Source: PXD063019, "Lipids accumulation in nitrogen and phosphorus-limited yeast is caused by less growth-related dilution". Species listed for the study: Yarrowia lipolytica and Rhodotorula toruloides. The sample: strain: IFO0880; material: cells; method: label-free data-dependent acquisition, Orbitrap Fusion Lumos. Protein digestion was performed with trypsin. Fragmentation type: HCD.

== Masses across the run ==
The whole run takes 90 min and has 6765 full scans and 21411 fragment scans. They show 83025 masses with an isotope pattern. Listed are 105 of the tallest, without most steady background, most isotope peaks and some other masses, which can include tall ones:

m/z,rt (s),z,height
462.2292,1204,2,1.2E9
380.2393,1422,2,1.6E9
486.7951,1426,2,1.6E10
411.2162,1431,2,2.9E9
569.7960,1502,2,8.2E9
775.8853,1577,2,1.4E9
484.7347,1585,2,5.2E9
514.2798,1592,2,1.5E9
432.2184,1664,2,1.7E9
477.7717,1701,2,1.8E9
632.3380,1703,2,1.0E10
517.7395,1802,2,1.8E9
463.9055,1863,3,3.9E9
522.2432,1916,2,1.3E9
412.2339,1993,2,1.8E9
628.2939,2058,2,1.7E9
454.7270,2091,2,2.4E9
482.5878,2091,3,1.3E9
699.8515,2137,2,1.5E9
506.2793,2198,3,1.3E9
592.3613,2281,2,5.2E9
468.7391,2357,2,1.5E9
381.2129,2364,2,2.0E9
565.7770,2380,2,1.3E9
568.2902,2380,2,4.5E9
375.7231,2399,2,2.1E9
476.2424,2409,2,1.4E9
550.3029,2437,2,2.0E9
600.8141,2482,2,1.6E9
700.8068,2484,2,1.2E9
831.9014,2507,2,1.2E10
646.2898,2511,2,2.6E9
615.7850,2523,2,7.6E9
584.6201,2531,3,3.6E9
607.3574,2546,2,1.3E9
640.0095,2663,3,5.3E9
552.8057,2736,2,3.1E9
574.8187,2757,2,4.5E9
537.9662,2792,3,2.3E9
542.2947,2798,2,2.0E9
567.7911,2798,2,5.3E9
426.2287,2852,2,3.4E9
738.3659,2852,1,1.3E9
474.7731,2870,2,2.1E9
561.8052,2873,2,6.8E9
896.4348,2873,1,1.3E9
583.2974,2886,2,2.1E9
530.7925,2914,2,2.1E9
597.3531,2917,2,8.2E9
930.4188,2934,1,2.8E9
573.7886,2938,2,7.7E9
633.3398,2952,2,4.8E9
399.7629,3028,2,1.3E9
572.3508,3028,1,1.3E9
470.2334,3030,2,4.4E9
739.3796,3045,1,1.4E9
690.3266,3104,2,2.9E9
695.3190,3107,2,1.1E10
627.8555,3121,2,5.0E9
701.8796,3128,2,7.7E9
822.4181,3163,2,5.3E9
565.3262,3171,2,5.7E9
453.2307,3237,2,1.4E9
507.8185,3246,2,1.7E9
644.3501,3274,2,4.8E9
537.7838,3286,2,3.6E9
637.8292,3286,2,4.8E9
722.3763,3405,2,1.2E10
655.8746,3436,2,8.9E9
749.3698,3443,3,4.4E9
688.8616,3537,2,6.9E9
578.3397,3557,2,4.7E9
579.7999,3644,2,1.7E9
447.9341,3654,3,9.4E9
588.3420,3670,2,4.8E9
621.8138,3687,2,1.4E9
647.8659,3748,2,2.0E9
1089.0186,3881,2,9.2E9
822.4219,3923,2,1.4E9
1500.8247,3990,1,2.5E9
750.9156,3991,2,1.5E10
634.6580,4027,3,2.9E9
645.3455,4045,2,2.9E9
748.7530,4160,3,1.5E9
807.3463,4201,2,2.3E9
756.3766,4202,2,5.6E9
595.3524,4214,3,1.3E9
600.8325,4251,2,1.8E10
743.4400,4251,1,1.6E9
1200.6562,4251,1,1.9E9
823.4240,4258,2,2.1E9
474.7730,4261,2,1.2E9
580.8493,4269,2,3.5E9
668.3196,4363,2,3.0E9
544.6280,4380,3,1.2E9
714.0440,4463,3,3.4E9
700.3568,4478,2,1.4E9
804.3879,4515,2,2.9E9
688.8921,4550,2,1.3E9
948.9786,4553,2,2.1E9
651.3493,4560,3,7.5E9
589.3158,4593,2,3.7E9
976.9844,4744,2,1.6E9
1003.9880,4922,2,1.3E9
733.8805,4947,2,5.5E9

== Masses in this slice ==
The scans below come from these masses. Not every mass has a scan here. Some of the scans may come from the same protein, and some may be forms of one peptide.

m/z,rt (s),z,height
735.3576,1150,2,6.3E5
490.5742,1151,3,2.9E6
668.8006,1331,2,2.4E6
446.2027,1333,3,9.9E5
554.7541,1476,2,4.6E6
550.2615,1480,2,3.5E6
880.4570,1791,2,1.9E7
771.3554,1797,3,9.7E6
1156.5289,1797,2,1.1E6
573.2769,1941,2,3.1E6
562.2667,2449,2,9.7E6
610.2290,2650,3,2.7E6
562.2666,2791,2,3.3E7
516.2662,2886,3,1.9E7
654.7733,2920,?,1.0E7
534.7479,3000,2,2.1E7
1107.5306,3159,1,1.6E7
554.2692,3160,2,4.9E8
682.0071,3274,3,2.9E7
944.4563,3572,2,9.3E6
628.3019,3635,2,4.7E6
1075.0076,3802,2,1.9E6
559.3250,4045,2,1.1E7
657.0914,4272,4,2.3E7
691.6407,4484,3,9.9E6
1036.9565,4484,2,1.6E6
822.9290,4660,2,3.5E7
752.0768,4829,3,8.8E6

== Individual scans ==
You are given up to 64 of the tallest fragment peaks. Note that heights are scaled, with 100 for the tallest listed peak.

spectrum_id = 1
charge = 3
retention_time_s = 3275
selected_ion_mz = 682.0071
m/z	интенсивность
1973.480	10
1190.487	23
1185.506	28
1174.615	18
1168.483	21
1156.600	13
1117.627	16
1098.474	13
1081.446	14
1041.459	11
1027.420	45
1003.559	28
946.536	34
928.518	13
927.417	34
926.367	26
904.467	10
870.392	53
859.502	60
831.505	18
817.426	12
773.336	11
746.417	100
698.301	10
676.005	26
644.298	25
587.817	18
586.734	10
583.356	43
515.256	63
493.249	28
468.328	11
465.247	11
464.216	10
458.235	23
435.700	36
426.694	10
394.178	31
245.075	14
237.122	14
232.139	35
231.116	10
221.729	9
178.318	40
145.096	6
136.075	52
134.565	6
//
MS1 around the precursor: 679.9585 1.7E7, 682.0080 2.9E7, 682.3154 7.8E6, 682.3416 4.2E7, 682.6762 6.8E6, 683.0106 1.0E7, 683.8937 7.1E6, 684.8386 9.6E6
Candidate sequences:
- RVVLDYLSGNGPEEGPEGR | 0.99
Fragment matches: {"y2": 232.139, "y4": 458.235, "y5": 515.256, "y6": 644.298, "y7": 773.336, "y8": 870.392, "y8++": 435.700, "y9": 927.417, "y9++": 464.216, "y10": 1041.459, "y11": 1098.474, "y12": 1185.506, "b4": 468.328, "b5": 583.356, "b6": 746.417, "b7": 859.502, "b8": 946.536, "b9": 1003.559, "b11": 1174.615, "b11++": 587.817, "y8-H2O++": 426.694, "y11-NH3": 1081.446, "y12-NH3": 1168.483, "b8-H2O": 928.518, "b11-H2O": 1156.600, "a7": 831.505, "precursor-H2O+++": 676.005, "immonium Y": 136.075}

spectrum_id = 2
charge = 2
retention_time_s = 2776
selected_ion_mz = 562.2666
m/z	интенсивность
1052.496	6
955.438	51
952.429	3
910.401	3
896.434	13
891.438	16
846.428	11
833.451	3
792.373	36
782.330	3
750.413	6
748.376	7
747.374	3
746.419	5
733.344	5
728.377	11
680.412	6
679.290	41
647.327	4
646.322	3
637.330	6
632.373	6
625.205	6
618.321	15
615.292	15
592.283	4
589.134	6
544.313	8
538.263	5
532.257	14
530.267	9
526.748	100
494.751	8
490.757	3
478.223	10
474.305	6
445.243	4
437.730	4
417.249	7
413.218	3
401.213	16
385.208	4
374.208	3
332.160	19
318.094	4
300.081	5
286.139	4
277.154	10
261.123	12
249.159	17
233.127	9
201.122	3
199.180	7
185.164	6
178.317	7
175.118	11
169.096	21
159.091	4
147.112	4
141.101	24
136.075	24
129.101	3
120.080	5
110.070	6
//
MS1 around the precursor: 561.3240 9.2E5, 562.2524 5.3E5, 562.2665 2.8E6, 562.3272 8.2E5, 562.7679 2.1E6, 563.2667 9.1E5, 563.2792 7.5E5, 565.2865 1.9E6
Candidate sequences:
- APYIM(ox)MPER | 0.98
Fragment matches: {"y1": 175.118, "y3": 401.213, "y4": 532.257, "y5": 679.290, "y6": 792.373, "y7": 955.438, "y7++": 478.223, "y8": 1052.496, "y8++": 526.748, "b2": 169.096, "b3": 332.160, "b4": 445.243, "b5": 592.283, "y5-CH4SO": 615.292, "y6-CH4SO": 728.377, "y7-CH4SO": 891.438, "y8-CH4SO++": 494.751, "a2": 141.101, "a4": 417.249, "precursor-CH4SO++": 530.267, "internal PY-CO": 233.127, "internal YI-CO": 249.159, "internal PY": 261.123, "internal YI": 277.154, "internal PYI": 374.208, "immonium Y": 136.075}

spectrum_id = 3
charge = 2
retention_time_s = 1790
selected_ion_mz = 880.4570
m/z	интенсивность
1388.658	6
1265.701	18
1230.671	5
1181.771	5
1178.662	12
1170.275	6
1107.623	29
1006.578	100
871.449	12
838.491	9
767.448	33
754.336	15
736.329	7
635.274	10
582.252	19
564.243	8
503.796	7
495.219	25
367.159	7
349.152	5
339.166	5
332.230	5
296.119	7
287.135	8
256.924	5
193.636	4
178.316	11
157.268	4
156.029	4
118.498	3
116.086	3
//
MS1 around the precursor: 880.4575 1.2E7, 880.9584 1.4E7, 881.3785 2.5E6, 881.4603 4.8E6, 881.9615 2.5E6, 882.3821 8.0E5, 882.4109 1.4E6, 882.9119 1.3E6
Candidate sequences:
- (pyro)-QPSAQSATPAAPAARPQK | 0.90
Fragment matches: {"y7": 767.448, "y8": 838.491, "y10": 1006.578, "y10++": 503.796, "y11": 1107.623, "y12": 1178.662, "y13": 1265.701, "b3": 296.119, "b4": 367.159, "b5": 495.219, "b6": 582.252, "b8": 754.336, "b4-H2O": 349.152, "b6-H2O": 564.243, "b7-H2O": 635.274, "b8-H2O": 736.329, "a4": 339.166, "precursor-H2O++": 871.449, "internal SAQ": 287.135}

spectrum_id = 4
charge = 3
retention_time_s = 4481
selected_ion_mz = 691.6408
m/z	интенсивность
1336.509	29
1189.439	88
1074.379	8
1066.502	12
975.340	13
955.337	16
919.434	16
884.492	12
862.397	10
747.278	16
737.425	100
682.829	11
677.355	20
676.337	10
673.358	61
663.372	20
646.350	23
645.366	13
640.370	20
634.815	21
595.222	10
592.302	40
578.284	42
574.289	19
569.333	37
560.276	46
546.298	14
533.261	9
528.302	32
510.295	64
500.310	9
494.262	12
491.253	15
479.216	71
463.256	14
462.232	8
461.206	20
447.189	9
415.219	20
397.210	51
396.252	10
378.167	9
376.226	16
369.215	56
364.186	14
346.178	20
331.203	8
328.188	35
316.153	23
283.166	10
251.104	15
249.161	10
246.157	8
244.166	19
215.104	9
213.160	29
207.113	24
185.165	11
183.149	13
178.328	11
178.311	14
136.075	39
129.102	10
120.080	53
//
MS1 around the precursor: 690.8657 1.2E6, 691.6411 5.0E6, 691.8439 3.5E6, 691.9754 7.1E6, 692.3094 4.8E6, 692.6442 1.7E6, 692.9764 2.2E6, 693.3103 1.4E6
Candidate sequences:
- AYDEHMC(nem)VDFPAPDLPK | 0.99
Fragment matches: {"y2": 244.166, "y5": 569.333, "y6": 640.370, "y7": 737.425, "y7++": 369.215, "y8": 884.492, "y14++": 862.397, "b6": 747.278, "b7": 975.340, "b9": 1189.439, "b9++": 595.222, "b10": 1336.509, "y1-H2O": 129.102, "y9-H2O++": 491.253, "a2": 207.113, "internal APDL": 397.210, "internal PAPDL": 494.262, "immonium F": 120.080, "immonium Y": 136.075}

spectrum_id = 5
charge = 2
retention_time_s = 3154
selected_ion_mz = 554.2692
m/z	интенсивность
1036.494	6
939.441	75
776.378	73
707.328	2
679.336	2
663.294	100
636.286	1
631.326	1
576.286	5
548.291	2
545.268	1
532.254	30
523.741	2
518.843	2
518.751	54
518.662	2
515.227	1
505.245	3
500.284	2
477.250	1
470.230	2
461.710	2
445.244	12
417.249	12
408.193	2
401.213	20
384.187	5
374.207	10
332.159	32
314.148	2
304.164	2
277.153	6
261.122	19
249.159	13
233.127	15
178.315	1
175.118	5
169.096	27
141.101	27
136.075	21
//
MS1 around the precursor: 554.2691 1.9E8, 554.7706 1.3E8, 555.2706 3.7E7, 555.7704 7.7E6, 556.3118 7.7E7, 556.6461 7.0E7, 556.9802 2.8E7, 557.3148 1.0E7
Relative to scan 2, the neutral mass is about 15.99 Da lighter. Shared peaks include that scan's b2, b3, b4, y1, y3 and y4. Shifted by that mass, divided by the ion's charge: that scan's b5 to 576.286, y5 to 663.294, y6 to 776.378, y7 to 939.441, y7++ to 470.230.
Candidate sequences:
- APYIMMPER | 0.99
Fragment matches: {"y1": 175.118, "y2": 304.164, "y3": 401.213, "y4": 532.254, "y5": 663.294, "y6": 776.378, "y7": 939.441, "y7++": 470.230, "y8": 1036.494, "y8++": 518.751, "b2": 169.096, "b3": 332.159, "b4": 445.244, "b5": 576.286, "b6": 707.328, "y3-NH3": 384.187, "y4-NH3": 515.227, "y7-NH3++": 461.710, "b3-H2O": 314.148, "a2": 141.101, "a4": 417.249, "a5": 548.291, "precursor-H2O++": 545.268, "internal PY-CO": 233.127, "internal YI-CO": 249.159, "internal PY": 261.122, "internal YI": 277.153, "internal PYI": 374.207, "internal YIM": 408.193, "internal PYIM": 505.245, "internal PYIMM": 636.286, "immonium Y": 136.075}

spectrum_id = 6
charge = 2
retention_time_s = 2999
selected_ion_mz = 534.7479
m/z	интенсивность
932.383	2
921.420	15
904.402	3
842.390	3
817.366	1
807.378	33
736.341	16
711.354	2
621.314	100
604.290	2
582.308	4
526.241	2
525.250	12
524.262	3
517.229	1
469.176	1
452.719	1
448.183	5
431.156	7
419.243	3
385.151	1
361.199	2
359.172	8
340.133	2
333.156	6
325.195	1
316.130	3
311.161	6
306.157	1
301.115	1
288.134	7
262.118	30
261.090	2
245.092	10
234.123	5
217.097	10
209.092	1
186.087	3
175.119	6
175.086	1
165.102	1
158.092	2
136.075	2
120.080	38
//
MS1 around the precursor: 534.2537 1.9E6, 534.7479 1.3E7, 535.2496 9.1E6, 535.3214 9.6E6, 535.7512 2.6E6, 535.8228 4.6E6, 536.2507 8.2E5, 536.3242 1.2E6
Candidate sequences:
- FNADPYWR | 0.99
Fragment matches: {"y1": 175.119, "y2": 361.199, "y3": 524.262, "y4": 621.314, "y4++": 311.161, "y5": 736.341, "y6": 807.378, "y7": 921.420, "b2": 262.118, "b3": 333.156, "b4": 448.183, "y1-NH3": 158.092, "y4-NH3": 604.290, "y7-NH3": 904.402, "b2-NH3": 245.092, "b3-NH3": 316.130, "b4-NH3": 431.156, "a2": 234.123, "internal NA": 186.087, "internal NAD": 301.115, "immonium F": 120.080, "immonium Y": 136.075}

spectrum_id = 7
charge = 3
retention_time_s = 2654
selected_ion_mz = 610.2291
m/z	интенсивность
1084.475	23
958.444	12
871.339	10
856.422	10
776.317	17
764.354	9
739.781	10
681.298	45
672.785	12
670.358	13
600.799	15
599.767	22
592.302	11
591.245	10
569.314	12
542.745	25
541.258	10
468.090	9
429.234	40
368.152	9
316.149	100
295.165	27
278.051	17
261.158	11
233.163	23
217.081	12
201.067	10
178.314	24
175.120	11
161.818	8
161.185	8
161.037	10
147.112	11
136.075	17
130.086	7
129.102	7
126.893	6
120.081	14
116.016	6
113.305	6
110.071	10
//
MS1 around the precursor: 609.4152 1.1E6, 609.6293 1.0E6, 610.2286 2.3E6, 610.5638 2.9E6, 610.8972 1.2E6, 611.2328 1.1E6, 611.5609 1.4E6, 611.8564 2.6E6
Candidate sequences: unknown

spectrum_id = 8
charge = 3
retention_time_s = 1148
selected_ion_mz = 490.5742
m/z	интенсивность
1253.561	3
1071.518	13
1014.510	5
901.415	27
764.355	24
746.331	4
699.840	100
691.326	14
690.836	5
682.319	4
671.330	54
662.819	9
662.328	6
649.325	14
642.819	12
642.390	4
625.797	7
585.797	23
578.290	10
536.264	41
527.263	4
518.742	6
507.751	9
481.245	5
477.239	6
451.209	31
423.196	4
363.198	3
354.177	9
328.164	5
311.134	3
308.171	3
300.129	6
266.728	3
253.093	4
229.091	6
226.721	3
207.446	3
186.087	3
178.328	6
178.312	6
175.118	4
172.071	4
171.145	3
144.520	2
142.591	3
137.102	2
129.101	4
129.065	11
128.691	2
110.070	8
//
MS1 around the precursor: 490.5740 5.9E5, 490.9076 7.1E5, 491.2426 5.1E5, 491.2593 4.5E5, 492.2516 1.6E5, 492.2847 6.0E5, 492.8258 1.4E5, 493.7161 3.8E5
Candidate sequences:
- AGGNVGIHDATNSTR | 0.99
Fragment matches: {"y1": 175.118, "y3": 363.198, "y4": 477.239, "y5": 578.290, "y6": 649.325, "y7": 764.355, "y8": 901.415, "y8++": 451.209, "y9": 1014.510, "y9++": 507.751, "y10": 1071.518, "y10++": 536.264, "y11++": 585.797, "y12++": 642.819, "y13++": 671.330, "y14++": 699.840, "b2": 129.065, "b3": 186.087, "b4": 300.129, "y10-H2O++": 527.263, "y13-H2O++": 662.328, "y13-NH3++": 662.819, "y14-H2O++": 690.836, "y14-NH3++": 691.326, "internal GN": 172.071, "internal GGN": 229.091, "internal HD": 253.093, "internal GIH": 308.171, "internal GGNV": 328.164, "internal GIHD": 423.196, "immonium H": 110.070}

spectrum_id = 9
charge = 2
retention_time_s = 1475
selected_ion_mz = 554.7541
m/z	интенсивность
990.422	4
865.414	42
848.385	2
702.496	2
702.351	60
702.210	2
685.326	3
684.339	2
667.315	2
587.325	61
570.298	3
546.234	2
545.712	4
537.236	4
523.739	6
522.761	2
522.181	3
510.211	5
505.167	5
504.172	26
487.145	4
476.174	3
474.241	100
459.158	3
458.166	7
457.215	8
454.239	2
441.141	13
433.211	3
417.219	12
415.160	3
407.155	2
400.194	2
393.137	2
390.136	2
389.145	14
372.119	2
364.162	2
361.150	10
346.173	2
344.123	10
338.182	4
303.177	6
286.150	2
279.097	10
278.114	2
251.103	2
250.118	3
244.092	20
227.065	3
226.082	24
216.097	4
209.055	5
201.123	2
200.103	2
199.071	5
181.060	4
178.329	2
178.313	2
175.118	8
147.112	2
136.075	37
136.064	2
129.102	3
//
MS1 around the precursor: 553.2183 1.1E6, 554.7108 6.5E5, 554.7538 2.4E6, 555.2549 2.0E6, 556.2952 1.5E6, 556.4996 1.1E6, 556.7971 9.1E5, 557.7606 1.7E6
Candidate sequences:
- ENYDLGNQR | 0.99
Fragment matches: {"y1": 175.118, "y2": 303.177, "y3": 417.219, "y4": 474.241, "y5": 587.325, "y6": 702.351, "y7": 865.414, "y7++": 433.211, "b2": 244.092, "b3": 407.155, "b4": 522.181, "y2-NH3": 286.150, "y3-NH3": 400.194, "y4-NH3": 457.215, "y5-NH3": 570.298, "y6-H2O": 684.339, "y6-NH3": 685.326, "y7-NH3": 848.385, "b2-H2O": 226.082, "b2-NH3": 227.065, "b3-H2O": 389.145, "b4-H2O": 504.172, "a2": 216.097, "precursor-NH3++": 546.234, "internal NY-CO": 250.118, "internal YD-CO": 251.103, "internal NY": 278.114, "internal YD": 279.097, "internal NYD": 393.137, "immonium Y": 136.075}

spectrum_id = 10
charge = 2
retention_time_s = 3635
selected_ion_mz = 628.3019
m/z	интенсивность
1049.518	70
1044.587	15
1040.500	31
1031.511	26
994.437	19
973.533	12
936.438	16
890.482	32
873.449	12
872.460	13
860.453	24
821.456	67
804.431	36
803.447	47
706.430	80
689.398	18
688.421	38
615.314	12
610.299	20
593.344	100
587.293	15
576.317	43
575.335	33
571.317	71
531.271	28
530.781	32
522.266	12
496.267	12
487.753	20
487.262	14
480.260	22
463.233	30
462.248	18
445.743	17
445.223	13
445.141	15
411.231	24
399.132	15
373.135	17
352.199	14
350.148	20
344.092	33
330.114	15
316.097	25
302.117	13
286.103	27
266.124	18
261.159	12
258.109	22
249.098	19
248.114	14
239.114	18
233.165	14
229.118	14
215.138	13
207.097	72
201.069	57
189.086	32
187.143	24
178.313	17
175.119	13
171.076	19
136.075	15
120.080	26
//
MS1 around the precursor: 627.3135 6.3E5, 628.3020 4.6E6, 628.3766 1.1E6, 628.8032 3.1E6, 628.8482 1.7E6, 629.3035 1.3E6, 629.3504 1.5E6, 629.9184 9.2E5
Candidate sequences:
- QHTILIDC(nem)TS | 0.99
Fragment matches: {"y2": 207.097, "b2": 266.124, "b4": 480.260, "b5": 593.344, "b6": 706.430, "b7": 821.456, "b7++": 411.231, "b8": 1049.518, "y2-H2O": 189.086, "b2-H2O": 248.114, "b2-NH3": 249.098, "b3-NH3": 350.148, "b4-H2O": 462.248, "b4-NH3": 463.233, "b5-H2O": 575.335, "b5-NH3": 576.317, "b6-H2O": 688.421, "b6-NH3": 689.398, "b7-H2O": 803.447, "b7-NH3": 804.431, "b8-H2O": 1031.511, "internal TI-CO": 187.143, "internal TI": 215.138, "internal ID": 229.118, "internal HT": 239.114, "internal C(nem)T-CO": 302.117, "internal DC(nem)-CO": 316.097, "internal C(nem)T": 330.114, "internal DC(nem)": 344.092, "internal HTI": 352.199, "internal DC(nem)T": 445.141}

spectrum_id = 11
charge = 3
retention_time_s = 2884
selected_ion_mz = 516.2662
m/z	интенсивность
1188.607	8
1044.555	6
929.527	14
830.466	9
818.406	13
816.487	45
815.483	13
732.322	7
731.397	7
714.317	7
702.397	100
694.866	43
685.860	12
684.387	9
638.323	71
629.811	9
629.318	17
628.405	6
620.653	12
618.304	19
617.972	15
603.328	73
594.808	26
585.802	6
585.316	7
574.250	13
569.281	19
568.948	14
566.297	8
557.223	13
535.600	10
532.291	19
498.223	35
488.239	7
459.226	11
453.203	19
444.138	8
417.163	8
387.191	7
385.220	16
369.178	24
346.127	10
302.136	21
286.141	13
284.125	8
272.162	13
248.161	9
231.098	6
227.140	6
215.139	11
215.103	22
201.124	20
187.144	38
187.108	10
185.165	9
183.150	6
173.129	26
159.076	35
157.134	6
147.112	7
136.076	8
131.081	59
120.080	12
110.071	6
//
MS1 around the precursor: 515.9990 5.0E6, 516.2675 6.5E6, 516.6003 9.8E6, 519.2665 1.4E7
Candidate sequences:
- SALSGSDNIVAFHTK | 0.99
Fragment matches: {"y1": 147.112, "y2": 248.161, "y3": 385.220, "y4": 532.291, "y5": 603.328, "y6": 702.397, "y7": 815.483, "y8": 929.527, "y9": 1044.555, "y10++": 566.297, "y11": 1188.607, "y11++": 594.808, "y12++": 638.323, "y13++": 694.866, "b2": 159.076, "b3": 272.162, "b8": 732.322, "y5-H2O": 585.316, "y6-H2O": 684.387, "y11-H2O++": 585.802, "y12-H2O++": 629.318, "y12-NH3++": 629.811, "y13-H2O++": 685.860, "a2": 131.081, "internal LS-CO": 173.129, "internal LS": 201.124, "immonium H": 110.071, "immonium F": 120.080}

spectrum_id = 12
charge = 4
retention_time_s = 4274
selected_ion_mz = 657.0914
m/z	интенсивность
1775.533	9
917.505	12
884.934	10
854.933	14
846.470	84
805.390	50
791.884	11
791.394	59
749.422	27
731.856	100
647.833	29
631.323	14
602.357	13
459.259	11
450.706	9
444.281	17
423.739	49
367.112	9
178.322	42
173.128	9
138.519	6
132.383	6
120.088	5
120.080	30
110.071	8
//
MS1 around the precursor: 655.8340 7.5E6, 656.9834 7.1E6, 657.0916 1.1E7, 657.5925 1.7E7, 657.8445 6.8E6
Candidate sequences:
- TGHYVPIHVDAASGGFVAPFASPSLK | 0.90
Fragment matches: {"y4": 444.281, "y6": 602.357, "y7": 749.422, "y8": 846.470, "y8++": 423.739, "y9": 917.505, "y9++": 459.259, "b12++": 631.323, "b15++": 731.856, "b16++": 805.390, "b17++": 854.933, "immonium H": 110.071, "immonium F": 120.080}

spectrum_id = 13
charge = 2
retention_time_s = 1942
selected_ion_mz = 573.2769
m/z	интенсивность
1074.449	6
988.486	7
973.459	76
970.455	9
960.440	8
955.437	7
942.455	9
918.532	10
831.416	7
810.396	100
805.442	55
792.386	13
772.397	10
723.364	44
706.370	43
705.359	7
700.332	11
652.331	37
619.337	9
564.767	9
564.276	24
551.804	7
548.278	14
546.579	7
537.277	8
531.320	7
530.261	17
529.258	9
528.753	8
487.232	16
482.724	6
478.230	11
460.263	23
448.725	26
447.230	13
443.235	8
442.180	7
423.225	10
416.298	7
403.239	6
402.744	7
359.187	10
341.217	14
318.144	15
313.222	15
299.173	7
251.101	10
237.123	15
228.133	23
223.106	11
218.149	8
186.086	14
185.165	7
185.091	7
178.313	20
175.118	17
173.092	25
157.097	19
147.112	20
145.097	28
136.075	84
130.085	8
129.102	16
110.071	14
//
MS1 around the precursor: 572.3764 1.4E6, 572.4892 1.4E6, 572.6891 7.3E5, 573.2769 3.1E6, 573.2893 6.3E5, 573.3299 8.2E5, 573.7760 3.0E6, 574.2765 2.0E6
Candidate sequences:
- ATYSATQFEK | 0.95
Fragment matches: {"y1": 147.112, "y3": 423.225, "y5": 652.331, "y6": 723.364, "y7": 810.396, "y8": 973.459, "y8++": 487.232, "b2": 173.092, "y1-H2O": 129.102, "y1-NH3": 130.085, "y6-H2O": 705.359, "y7-H2O": 792.386, "y8-H2O++": 478.230, "y9-H2O++": 528.753, "b3-H2O": 318.144, "a2": 145.097, "precursor-H2O++": 564.276, "precursor-NH3++": 564.767, "internal YS-CO": 223.106, "internal YS": 251.101, "immonium Y": 136.075, "y9-H2O++ isotope": 529.258}

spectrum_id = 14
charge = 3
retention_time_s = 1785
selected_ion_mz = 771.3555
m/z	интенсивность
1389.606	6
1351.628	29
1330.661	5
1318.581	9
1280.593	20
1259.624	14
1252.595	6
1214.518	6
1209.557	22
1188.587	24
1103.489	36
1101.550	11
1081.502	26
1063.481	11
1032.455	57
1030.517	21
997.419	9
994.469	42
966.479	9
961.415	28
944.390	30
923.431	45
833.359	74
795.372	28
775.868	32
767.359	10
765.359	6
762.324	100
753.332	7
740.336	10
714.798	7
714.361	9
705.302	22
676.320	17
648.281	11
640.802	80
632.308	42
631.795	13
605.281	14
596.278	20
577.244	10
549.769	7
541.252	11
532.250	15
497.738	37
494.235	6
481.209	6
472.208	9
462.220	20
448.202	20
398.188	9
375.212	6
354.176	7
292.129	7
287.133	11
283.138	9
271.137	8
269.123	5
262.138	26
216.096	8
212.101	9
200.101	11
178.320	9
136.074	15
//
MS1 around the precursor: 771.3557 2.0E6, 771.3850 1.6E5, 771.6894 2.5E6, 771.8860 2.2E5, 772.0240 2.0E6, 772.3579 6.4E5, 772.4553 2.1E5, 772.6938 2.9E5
Candidate sequences:
- RFAEQYQASQAAQAGGAEGEN(deam)K | 0.99
Fragment matches: {"y2": 262.138, "y4": 448.202, "y5": 577.244, "y6": 648.281, "y7": 705.302, "y8": 762.324, "y9": 833.359, "y10": 961.415, "y10++": 481.209, "y11": 1032.455, "y12": 1103.489, "y14": 1318.581, "y15": 1389.606, "b3": 375.212, "b5": 632.308, "b6": 795.372, "b6++": 398.188, "b7": 923.431, "b7++": 462.220, "b8": 994.469, "b8++": 497.738, "b9": 1081.502, "b9++": 541.252, "b10": 1209.557, "b10++": 605.281, "b11": 1280.593, "b11++": 640.802, "b12": 1351.628, "b12++": 676.320, "b14++": 775.868, "y10-NH3": 944.390, "y10-H2O++": 472.208, "y13-NH3": 1214.518, "b9-H2O": 1063.481, "b9-H2O++": 532.250, "b10-H2O++": 596.278, "b11-H2O++": 631.795, "b14-NH3++": 767.359, "a8": 966.479, "a11": 1252.595, "internal QA": 200.101, "internal SQ": 216.096, "internal QAS-H2O": 269.123, "internal QAA": 271.137, "internal QAS": 287.133, "internal QY": 292.129, "immonium Y": 136.074}

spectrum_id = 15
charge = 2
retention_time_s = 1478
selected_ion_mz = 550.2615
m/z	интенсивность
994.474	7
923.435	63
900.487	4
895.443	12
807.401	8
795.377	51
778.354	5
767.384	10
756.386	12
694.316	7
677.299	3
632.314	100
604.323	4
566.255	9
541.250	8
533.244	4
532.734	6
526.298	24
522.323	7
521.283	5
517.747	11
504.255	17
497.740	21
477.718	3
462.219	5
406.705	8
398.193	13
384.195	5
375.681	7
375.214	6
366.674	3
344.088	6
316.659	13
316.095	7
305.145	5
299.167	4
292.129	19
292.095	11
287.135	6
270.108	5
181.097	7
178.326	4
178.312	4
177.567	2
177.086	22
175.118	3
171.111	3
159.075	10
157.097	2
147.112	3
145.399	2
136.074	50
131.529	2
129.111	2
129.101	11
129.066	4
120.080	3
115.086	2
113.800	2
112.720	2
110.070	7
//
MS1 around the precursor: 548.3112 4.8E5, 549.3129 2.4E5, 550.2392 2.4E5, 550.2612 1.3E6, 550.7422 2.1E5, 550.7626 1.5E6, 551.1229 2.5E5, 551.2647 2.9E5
Against scan 14, this peptide measures about 1212.54 Da lighter. The peaks in common include scan 14's b3, b5, b6, b6++, b7, b7++, b8 and b8++.
Candidate sequences:
- RFAEQYQAS | 0.99
Fragment matches: {"y2": 177.086, "y3": 305.145, "b3": 375.214, "b4": 504.255, "b5": 632.314, "b5++": 316.659, "b6": 795.377, "b6++": 398.193, "b7": 923.435, "b7++": 462.219, "b8": 994.474, "b8++": 497.740, "y2-H2O": 159.075, "y3-H2O": 287.135, "b6-NH3": 778.354, "a1": 129.111, "a5": 604.323, "a6": 767.384, "a7": 895.443, "precursor-H2O++": 541.250, "internal QY": 292.129, "immonium F": 120.080, "immonium Y": 136.074}

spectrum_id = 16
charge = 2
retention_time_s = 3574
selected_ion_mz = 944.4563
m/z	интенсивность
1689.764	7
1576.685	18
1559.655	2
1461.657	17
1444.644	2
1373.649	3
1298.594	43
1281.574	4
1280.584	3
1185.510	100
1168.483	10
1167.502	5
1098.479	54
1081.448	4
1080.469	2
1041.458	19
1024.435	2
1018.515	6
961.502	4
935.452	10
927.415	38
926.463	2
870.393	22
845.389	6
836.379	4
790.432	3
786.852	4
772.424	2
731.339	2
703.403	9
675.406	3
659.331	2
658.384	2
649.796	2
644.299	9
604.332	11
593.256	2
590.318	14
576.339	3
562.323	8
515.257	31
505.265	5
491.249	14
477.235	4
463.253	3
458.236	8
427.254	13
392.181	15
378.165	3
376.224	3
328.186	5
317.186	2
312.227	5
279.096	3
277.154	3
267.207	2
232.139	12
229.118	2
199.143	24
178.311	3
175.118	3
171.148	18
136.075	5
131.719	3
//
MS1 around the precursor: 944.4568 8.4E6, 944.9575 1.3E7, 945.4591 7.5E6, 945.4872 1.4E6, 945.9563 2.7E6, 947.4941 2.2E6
Compared with scan 1, this peptide measures about 156.10 Da lighter. Recurring here: that scan's y4, y5, y6, y8, y9, y10, y11 and y12. Shifted by that mass: scan 1's b4 to 312.227 (b3 here), b5 to 427.254 (b4 here), b6 to 590.318 (b5 here), b7 to 703.403 (b6 here), b8 to 790.432 (b7 here).
Candidate sequences:
- VVLDYLSGNGPEEGPEGR | 0.99
Fragment matches: {"y1": 175.118, "y2": 232.139, "y4": 458.236, "y5": 515.257, "y6": 644.299, "y8": 870.393, "y9": 927.415, "y10": 1041.458, "y11": 1098.479, "y12": 1185.510, "y12++": 593.256, "y13": 1298.594, "y13++": 649.796, "y14": 1461.657, "y14++": 731.339, "y15": 1576.685, "y16": 1689.764, "y16++": 845.389, "b2": 199.143, "b3": 312.227, "b4": 427.254, "b5": 590.318, "b6": 703.403, "b7": 790.432, "b9": 961.502, "b10": 1018.515, "b13": 1373.649, "y10-NH3": 1024.435, "y11-H2O": 1080.469, "y11-NH3": 1081.448, "y12-H2O": 1167.502, "y12-NH3": 1168.483, "y13-H2O": 1280.584, "y13-NH3": 1281.574, "y14-NH3": 1444.644, "y15-NH3": 1559.655, "y16-H2O++": 836.379, "b7-H2O": 772.424, "a2": 171.148, "a5": 562.323, "a6": 675.406, "precursor-H2O++": 935.452, "internal LD": 229.118, "internal YL": 277.154, "internal DY": 279.096, "internal VLD": 328.186, "internal LDY": 392.181, "internal VLDY": 491.249, "internal LDYL": 505.265, "immonium Y": 136.075}

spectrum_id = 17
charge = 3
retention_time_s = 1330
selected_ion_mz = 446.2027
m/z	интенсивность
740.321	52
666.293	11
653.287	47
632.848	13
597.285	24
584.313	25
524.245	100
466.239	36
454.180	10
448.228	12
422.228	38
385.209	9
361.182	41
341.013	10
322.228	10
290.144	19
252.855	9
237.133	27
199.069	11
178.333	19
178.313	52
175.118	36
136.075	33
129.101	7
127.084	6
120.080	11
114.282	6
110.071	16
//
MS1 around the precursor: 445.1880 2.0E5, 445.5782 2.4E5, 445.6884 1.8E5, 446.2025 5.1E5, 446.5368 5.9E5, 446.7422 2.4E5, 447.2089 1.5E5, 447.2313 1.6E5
Candidate sequences:
- VHTQMSEYADR | 0.99
Fragment matches: {"y1": 175.118, "y2": 290.144, "y3": 361.182, "y4": 524.245, "y5": 653.287, "y6": 740.321, "b2": 237.133, "b4": 466.239, "b5": 597.285, "b4-H2O": 448.228, "b6-H2O": 666.293, "immonium H": 110.071, "immonium Y": 136.075}

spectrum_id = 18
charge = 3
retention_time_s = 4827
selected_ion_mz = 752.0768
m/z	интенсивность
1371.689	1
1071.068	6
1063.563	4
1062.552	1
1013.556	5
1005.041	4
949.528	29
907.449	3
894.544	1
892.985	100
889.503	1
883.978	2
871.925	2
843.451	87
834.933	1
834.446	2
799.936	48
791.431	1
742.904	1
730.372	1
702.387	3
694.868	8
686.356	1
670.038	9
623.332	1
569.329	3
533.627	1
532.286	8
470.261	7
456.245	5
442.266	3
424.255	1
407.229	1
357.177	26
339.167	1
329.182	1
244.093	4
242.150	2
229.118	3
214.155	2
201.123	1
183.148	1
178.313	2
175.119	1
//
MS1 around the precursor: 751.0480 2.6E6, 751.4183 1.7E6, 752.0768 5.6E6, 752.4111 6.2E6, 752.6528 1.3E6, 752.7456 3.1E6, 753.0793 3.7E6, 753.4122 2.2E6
Candidate sequences:
- IDQIVSPLPIDSSFLPSNRR | 0.98
Fragment matches: {"y1": 175.119, "y7": 889.503, "y9": 1063.563, "y12++": 694.868, "y14++": 799.936, "y15++": 843.451, "y16++": 892.985, "y17++": 949.528, "y18++": 1013.556, "y19++": 1071.068, "b2": 229.118, "b3": 357.177, "b4": 470.261, "b5": 569.329, "y12-NH3": 1371.689, "y12-NH3++": 686.356, "y15-H2O++": 834.446, "y15-NH3++": 834.933, "y16-H2O++": 883.978, "y18-NH3++": 1005.041, "y19-NH3++": 1062.552, "b3-H2O": 339.167, "a2": 201.123, "a3": 329.182, "a4": 442.266, "internal QI-CO": 214.155, "internal QI": 242.150, "internal DQ": 244.093, "internal DQIV": 456.245}

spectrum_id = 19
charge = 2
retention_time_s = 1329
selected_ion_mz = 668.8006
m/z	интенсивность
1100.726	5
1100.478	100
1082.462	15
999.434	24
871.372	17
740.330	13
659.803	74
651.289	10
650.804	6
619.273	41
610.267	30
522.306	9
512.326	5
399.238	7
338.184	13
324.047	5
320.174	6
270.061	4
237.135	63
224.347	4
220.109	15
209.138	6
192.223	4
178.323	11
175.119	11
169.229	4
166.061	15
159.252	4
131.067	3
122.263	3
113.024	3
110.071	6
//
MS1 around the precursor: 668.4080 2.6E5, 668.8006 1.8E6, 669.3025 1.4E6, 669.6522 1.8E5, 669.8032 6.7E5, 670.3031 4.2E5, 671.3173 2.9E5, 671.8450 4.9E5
Same neutral mass as scan 17, in a different charge state and at about the same time. The peaks in common include that scan's b2, y1 and y6.
Candidate sequences:
- VHTQMSEYADR | 0.99
Fragment matches: {"y1": 175.119, "y6": 740.330, "y7": 871.372, "y8": 999.434, "y9": 1100.478, "y10++": 619.273, "b2": 237.135, "b3": 338.184, "y9-H2O": 1082.462, "y10-H2O++": 610.267, "b3-H2O": 320.174, "a2": 209.138, "precursor-H2O++": 659.803, "immonium H": 110.071}

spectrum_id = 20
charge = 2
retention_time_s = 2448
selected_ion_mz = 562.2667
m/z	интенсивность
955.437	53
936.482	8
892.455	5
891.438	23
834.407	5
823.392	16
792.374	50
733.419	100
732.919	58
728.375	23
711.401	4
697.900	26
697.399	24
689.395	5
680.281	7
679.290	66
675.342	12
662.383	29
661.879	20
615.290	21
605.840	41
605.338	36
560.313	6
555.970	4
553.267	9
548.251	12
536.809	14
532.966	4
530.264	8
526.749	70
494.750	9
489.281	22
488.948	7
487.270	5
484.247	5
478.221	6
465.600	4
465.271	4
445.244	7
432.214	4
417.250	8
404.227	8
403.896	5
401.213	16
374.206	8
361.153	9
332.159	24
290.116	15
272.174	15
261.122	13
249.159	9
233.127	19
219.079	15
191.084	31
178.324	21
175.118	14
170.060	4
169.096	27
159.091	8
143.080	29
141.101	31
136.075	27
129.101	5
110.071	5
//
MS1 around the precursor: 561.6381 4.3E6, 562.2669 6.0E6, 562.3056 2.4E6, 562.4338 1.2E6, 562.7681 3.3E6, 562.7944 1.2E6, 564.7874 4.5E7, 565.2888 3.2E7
The same precursor as scan 2, but 5 min earlier. A modification may sit on another residue here, which would move the fragments between the two sites. The peaks in common include that scan's b4, y1, y3, y5, y6, y7, y7++ and y8++.
Candidate sequences:
- APYIMM(ox)PER | 0.98
Fragment matches: {"y1": 175.118, "y3": 401.213, "y4": 548.251, "y5": 679.290, "y6": 792.374, "y7": 955.437, "y7++": 478.221, "y8++": 526.749, "b2": 169.096, "b3": 332.159, "b4": 445.244, "y4-CH4SO": 484.247, "y5-CH4SO": 615.290, "y6-CH4SO": 728.375, "y7-CH4SO": 891.438, "y8-CH4SO++": 494.750, "a2": 141.101, "a4": 417.250, "precursor-CH4SO++": 530.264, "precursor-H2O++": 553.267, "internal PYI": 374.206, "immonium Y": 136.075}

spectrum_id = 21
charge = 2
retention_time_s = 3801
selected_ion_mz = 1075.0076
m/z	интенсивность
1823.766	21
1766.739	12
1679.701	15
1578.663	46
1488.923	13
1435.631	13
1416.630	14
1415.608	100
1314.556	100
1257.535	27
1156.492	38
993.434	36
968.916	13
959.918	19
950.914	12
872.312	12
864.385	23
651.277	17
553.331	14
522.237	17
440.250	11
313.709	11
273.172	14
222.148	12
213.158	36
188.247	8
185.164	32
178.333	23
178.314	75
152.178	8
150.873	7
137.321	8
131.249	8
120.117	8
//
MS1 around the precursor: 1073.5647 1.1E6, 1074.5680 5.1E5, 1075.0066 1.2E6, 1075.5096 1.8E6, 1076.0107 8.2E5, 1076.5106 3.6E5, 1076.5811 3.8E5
Candidate sequences:
- VILGSTYTGTYENVEEMSR | 0.99
Fragment matches: {"y4": 522.237, "y5": 651.277, "y7": 864.385, "y8": 993.434, "y9": 1156.492, "y10": 1257.535, "y11": 1314.556, "y12": 1415.608, "y13": 1578.663, "y14": 1679.701, "y15": 1766.739, "y16": 1823.766, "y17++": 968.916, "b2": 213.158, "y17-H2O++": 959.918, "b6-H2O": 553.331, "a2": 185.164}

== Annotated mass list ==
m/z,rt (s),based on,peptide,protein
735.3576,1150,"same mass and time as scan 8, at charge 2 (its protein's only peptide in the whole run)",AGGNVGIHDATNSTR,"fructose-2,6-bisphosphate 2-phosphatase (A0A2T0A6I4) (rests on one peptide)"
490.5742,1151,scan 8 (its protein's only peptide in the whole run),AGGNVGIHDATNSTR,"fructose-2,6-bisphosphate 2-phosphatase (A0A2T0A6I4) (rests on one peptide)"
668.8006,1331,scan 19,VHTQMSEYADR,Glutamate decarboxylase (A0A2T0A260)
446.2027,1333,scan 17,VHTQMSEYADR,Glutamate decarboxylase (A0A2T0A260)
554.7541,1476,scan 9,ENYDLGNQR,WHIM1 domain-containing protein (A0A0K3CF73)
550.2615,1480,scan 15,RFAEQYQAS,Nascent polypeptide-associated complex subunit beta (A0A061AKA2)
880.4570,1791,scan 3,(pyro)-QPSAQSATPAAPAARPQK,"RNA pol II accessory factor, Cdc73 family-domain containing protein (A0A0K3CRG5)"
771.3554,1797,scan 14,RFAEQYQASQAAQAGGAEGEN(deam)K,Nascent polypeptide-associated complex subunit beta (A0A061AKA2)
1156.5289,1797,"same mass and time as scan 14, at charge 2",RFAEQYQASQAAQAGGAEGEN(deam)K,Nascent polypeptide-associated complex subunit beta (A0A061AKA2)
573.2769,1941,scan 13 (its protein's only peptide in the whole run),ATYSATQFEK,Acyl CoA binding protein-domain containing protein (A0A061BCJ2) (rests on one peptide)
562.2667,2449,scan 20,APYIMM(ox)PER,Homoserine dehydrogenase (A0A0K3CD65)
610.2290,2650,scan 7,not assigned,-
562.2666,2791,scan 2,APYIM(ox)MPER,Homoserine dehydrogenase (A0A0K3CD65)
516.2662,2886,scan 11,SALSGSDNIVAFHTK,Homoserine dehydrogenase (A0A0K3CD65)
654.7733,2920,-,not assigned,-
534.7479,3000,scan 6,FNADPYWR,WHIM1 domain-containing protein (A0A0K3CF73)
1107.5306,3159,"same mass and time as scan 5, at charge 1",APYIMMPER,Homoserine dehydrogenase (A0A0K3CD65)
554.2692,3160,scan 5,APYIMMPER,Homoserine dehydrogenase (A0A0K3CD65)
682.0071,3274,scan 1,RVVLDYLSGNGPEEGPEGR,"RNA pol II accessory factor, Cdc73 family-domain containing protein (A0A0K3CRG5)"
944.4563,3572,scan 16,VVLDYLSGNGPEEGPEGR,"RNA pol II accessory factor, Cdc73 family-domain containing protein (A0A0K3CRG5)"
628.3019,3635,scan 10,QHTILIDC(nem)TS,Homoserine dehydrogenase (A0A0K3CD65)
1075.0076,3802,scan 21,VILGSTYTGTYENVEEMSR,Glutamate decarboxylase (A0A2T0A260)
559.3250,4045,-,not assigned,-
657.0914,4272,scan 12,TGHYVPIHVDAASGGFVAPFASPSLK,Glutamate decarboxylase (A0A2T0A260)
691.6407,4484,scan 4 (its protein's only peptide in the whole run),AYDEHMC(nem)VDFPAPDLPK,RHTO0S06e04368g1_1 (A0A061B210) (rests on one peptide)
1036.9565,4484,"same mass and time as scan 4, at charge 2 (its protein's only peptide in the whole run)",AYDEHMC(nem)VDFPAPDLPK,RHTO0S06e04368g1_1 (A0A061B210) (rests on one peptide)
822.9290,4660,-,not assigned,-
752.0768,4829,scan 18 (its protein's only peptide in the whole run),IDQIVSPLPIDSSFLPSNRR,BY PROTMAP: gi|342320765|gb|EGU12704.1| putative Uvb-resistance protein uvr8 [Rhodotorula glutinis ATCC 204091] (A0A0K3CBS2) (rests on one peptide)

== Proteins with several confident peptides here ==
- Scans 1, 3 and 16: 3 peptides of RNA pol II accessory factor, Cdc73 family-domain containing protein (FGENESH: predicted gene_15.227, A0A0K3CRG5). These scans cover residues 107-125 and 241-258 of its 452 residues.
- Scans 2, 5, 10, 11 and 20: 3 peptides of Homoserine dehydrogenase (FGENESH: predicted gene_2.156, A0A0K3CD65). These scans cover residues 48-56, 236-245 and 479-493 of its 533 residues.
- Scans 6 and 9: 2 peptides of WHIM1 domain-containing protein (FGENESH: predicted gene_5.581, A0A0K3CF73). These scans cover residues 186-193 and 250-258 of its 608 residues.
- Scans 12, 17, 19 and 21: 3 peptides of Glutamate decarboxylase (AAT19DRAFT_9435, A0A2T0A260). These scans cover residues 95-105, 241-259 and 268-293 of its 561 residues.
- Scans 14 and 15: 2 peptides of Nascent polypeptide-associated complex subunit beta (RHTO0S_01e06458g, A0A061AKA2). These scans cover residues 123-144 of its 172 residues.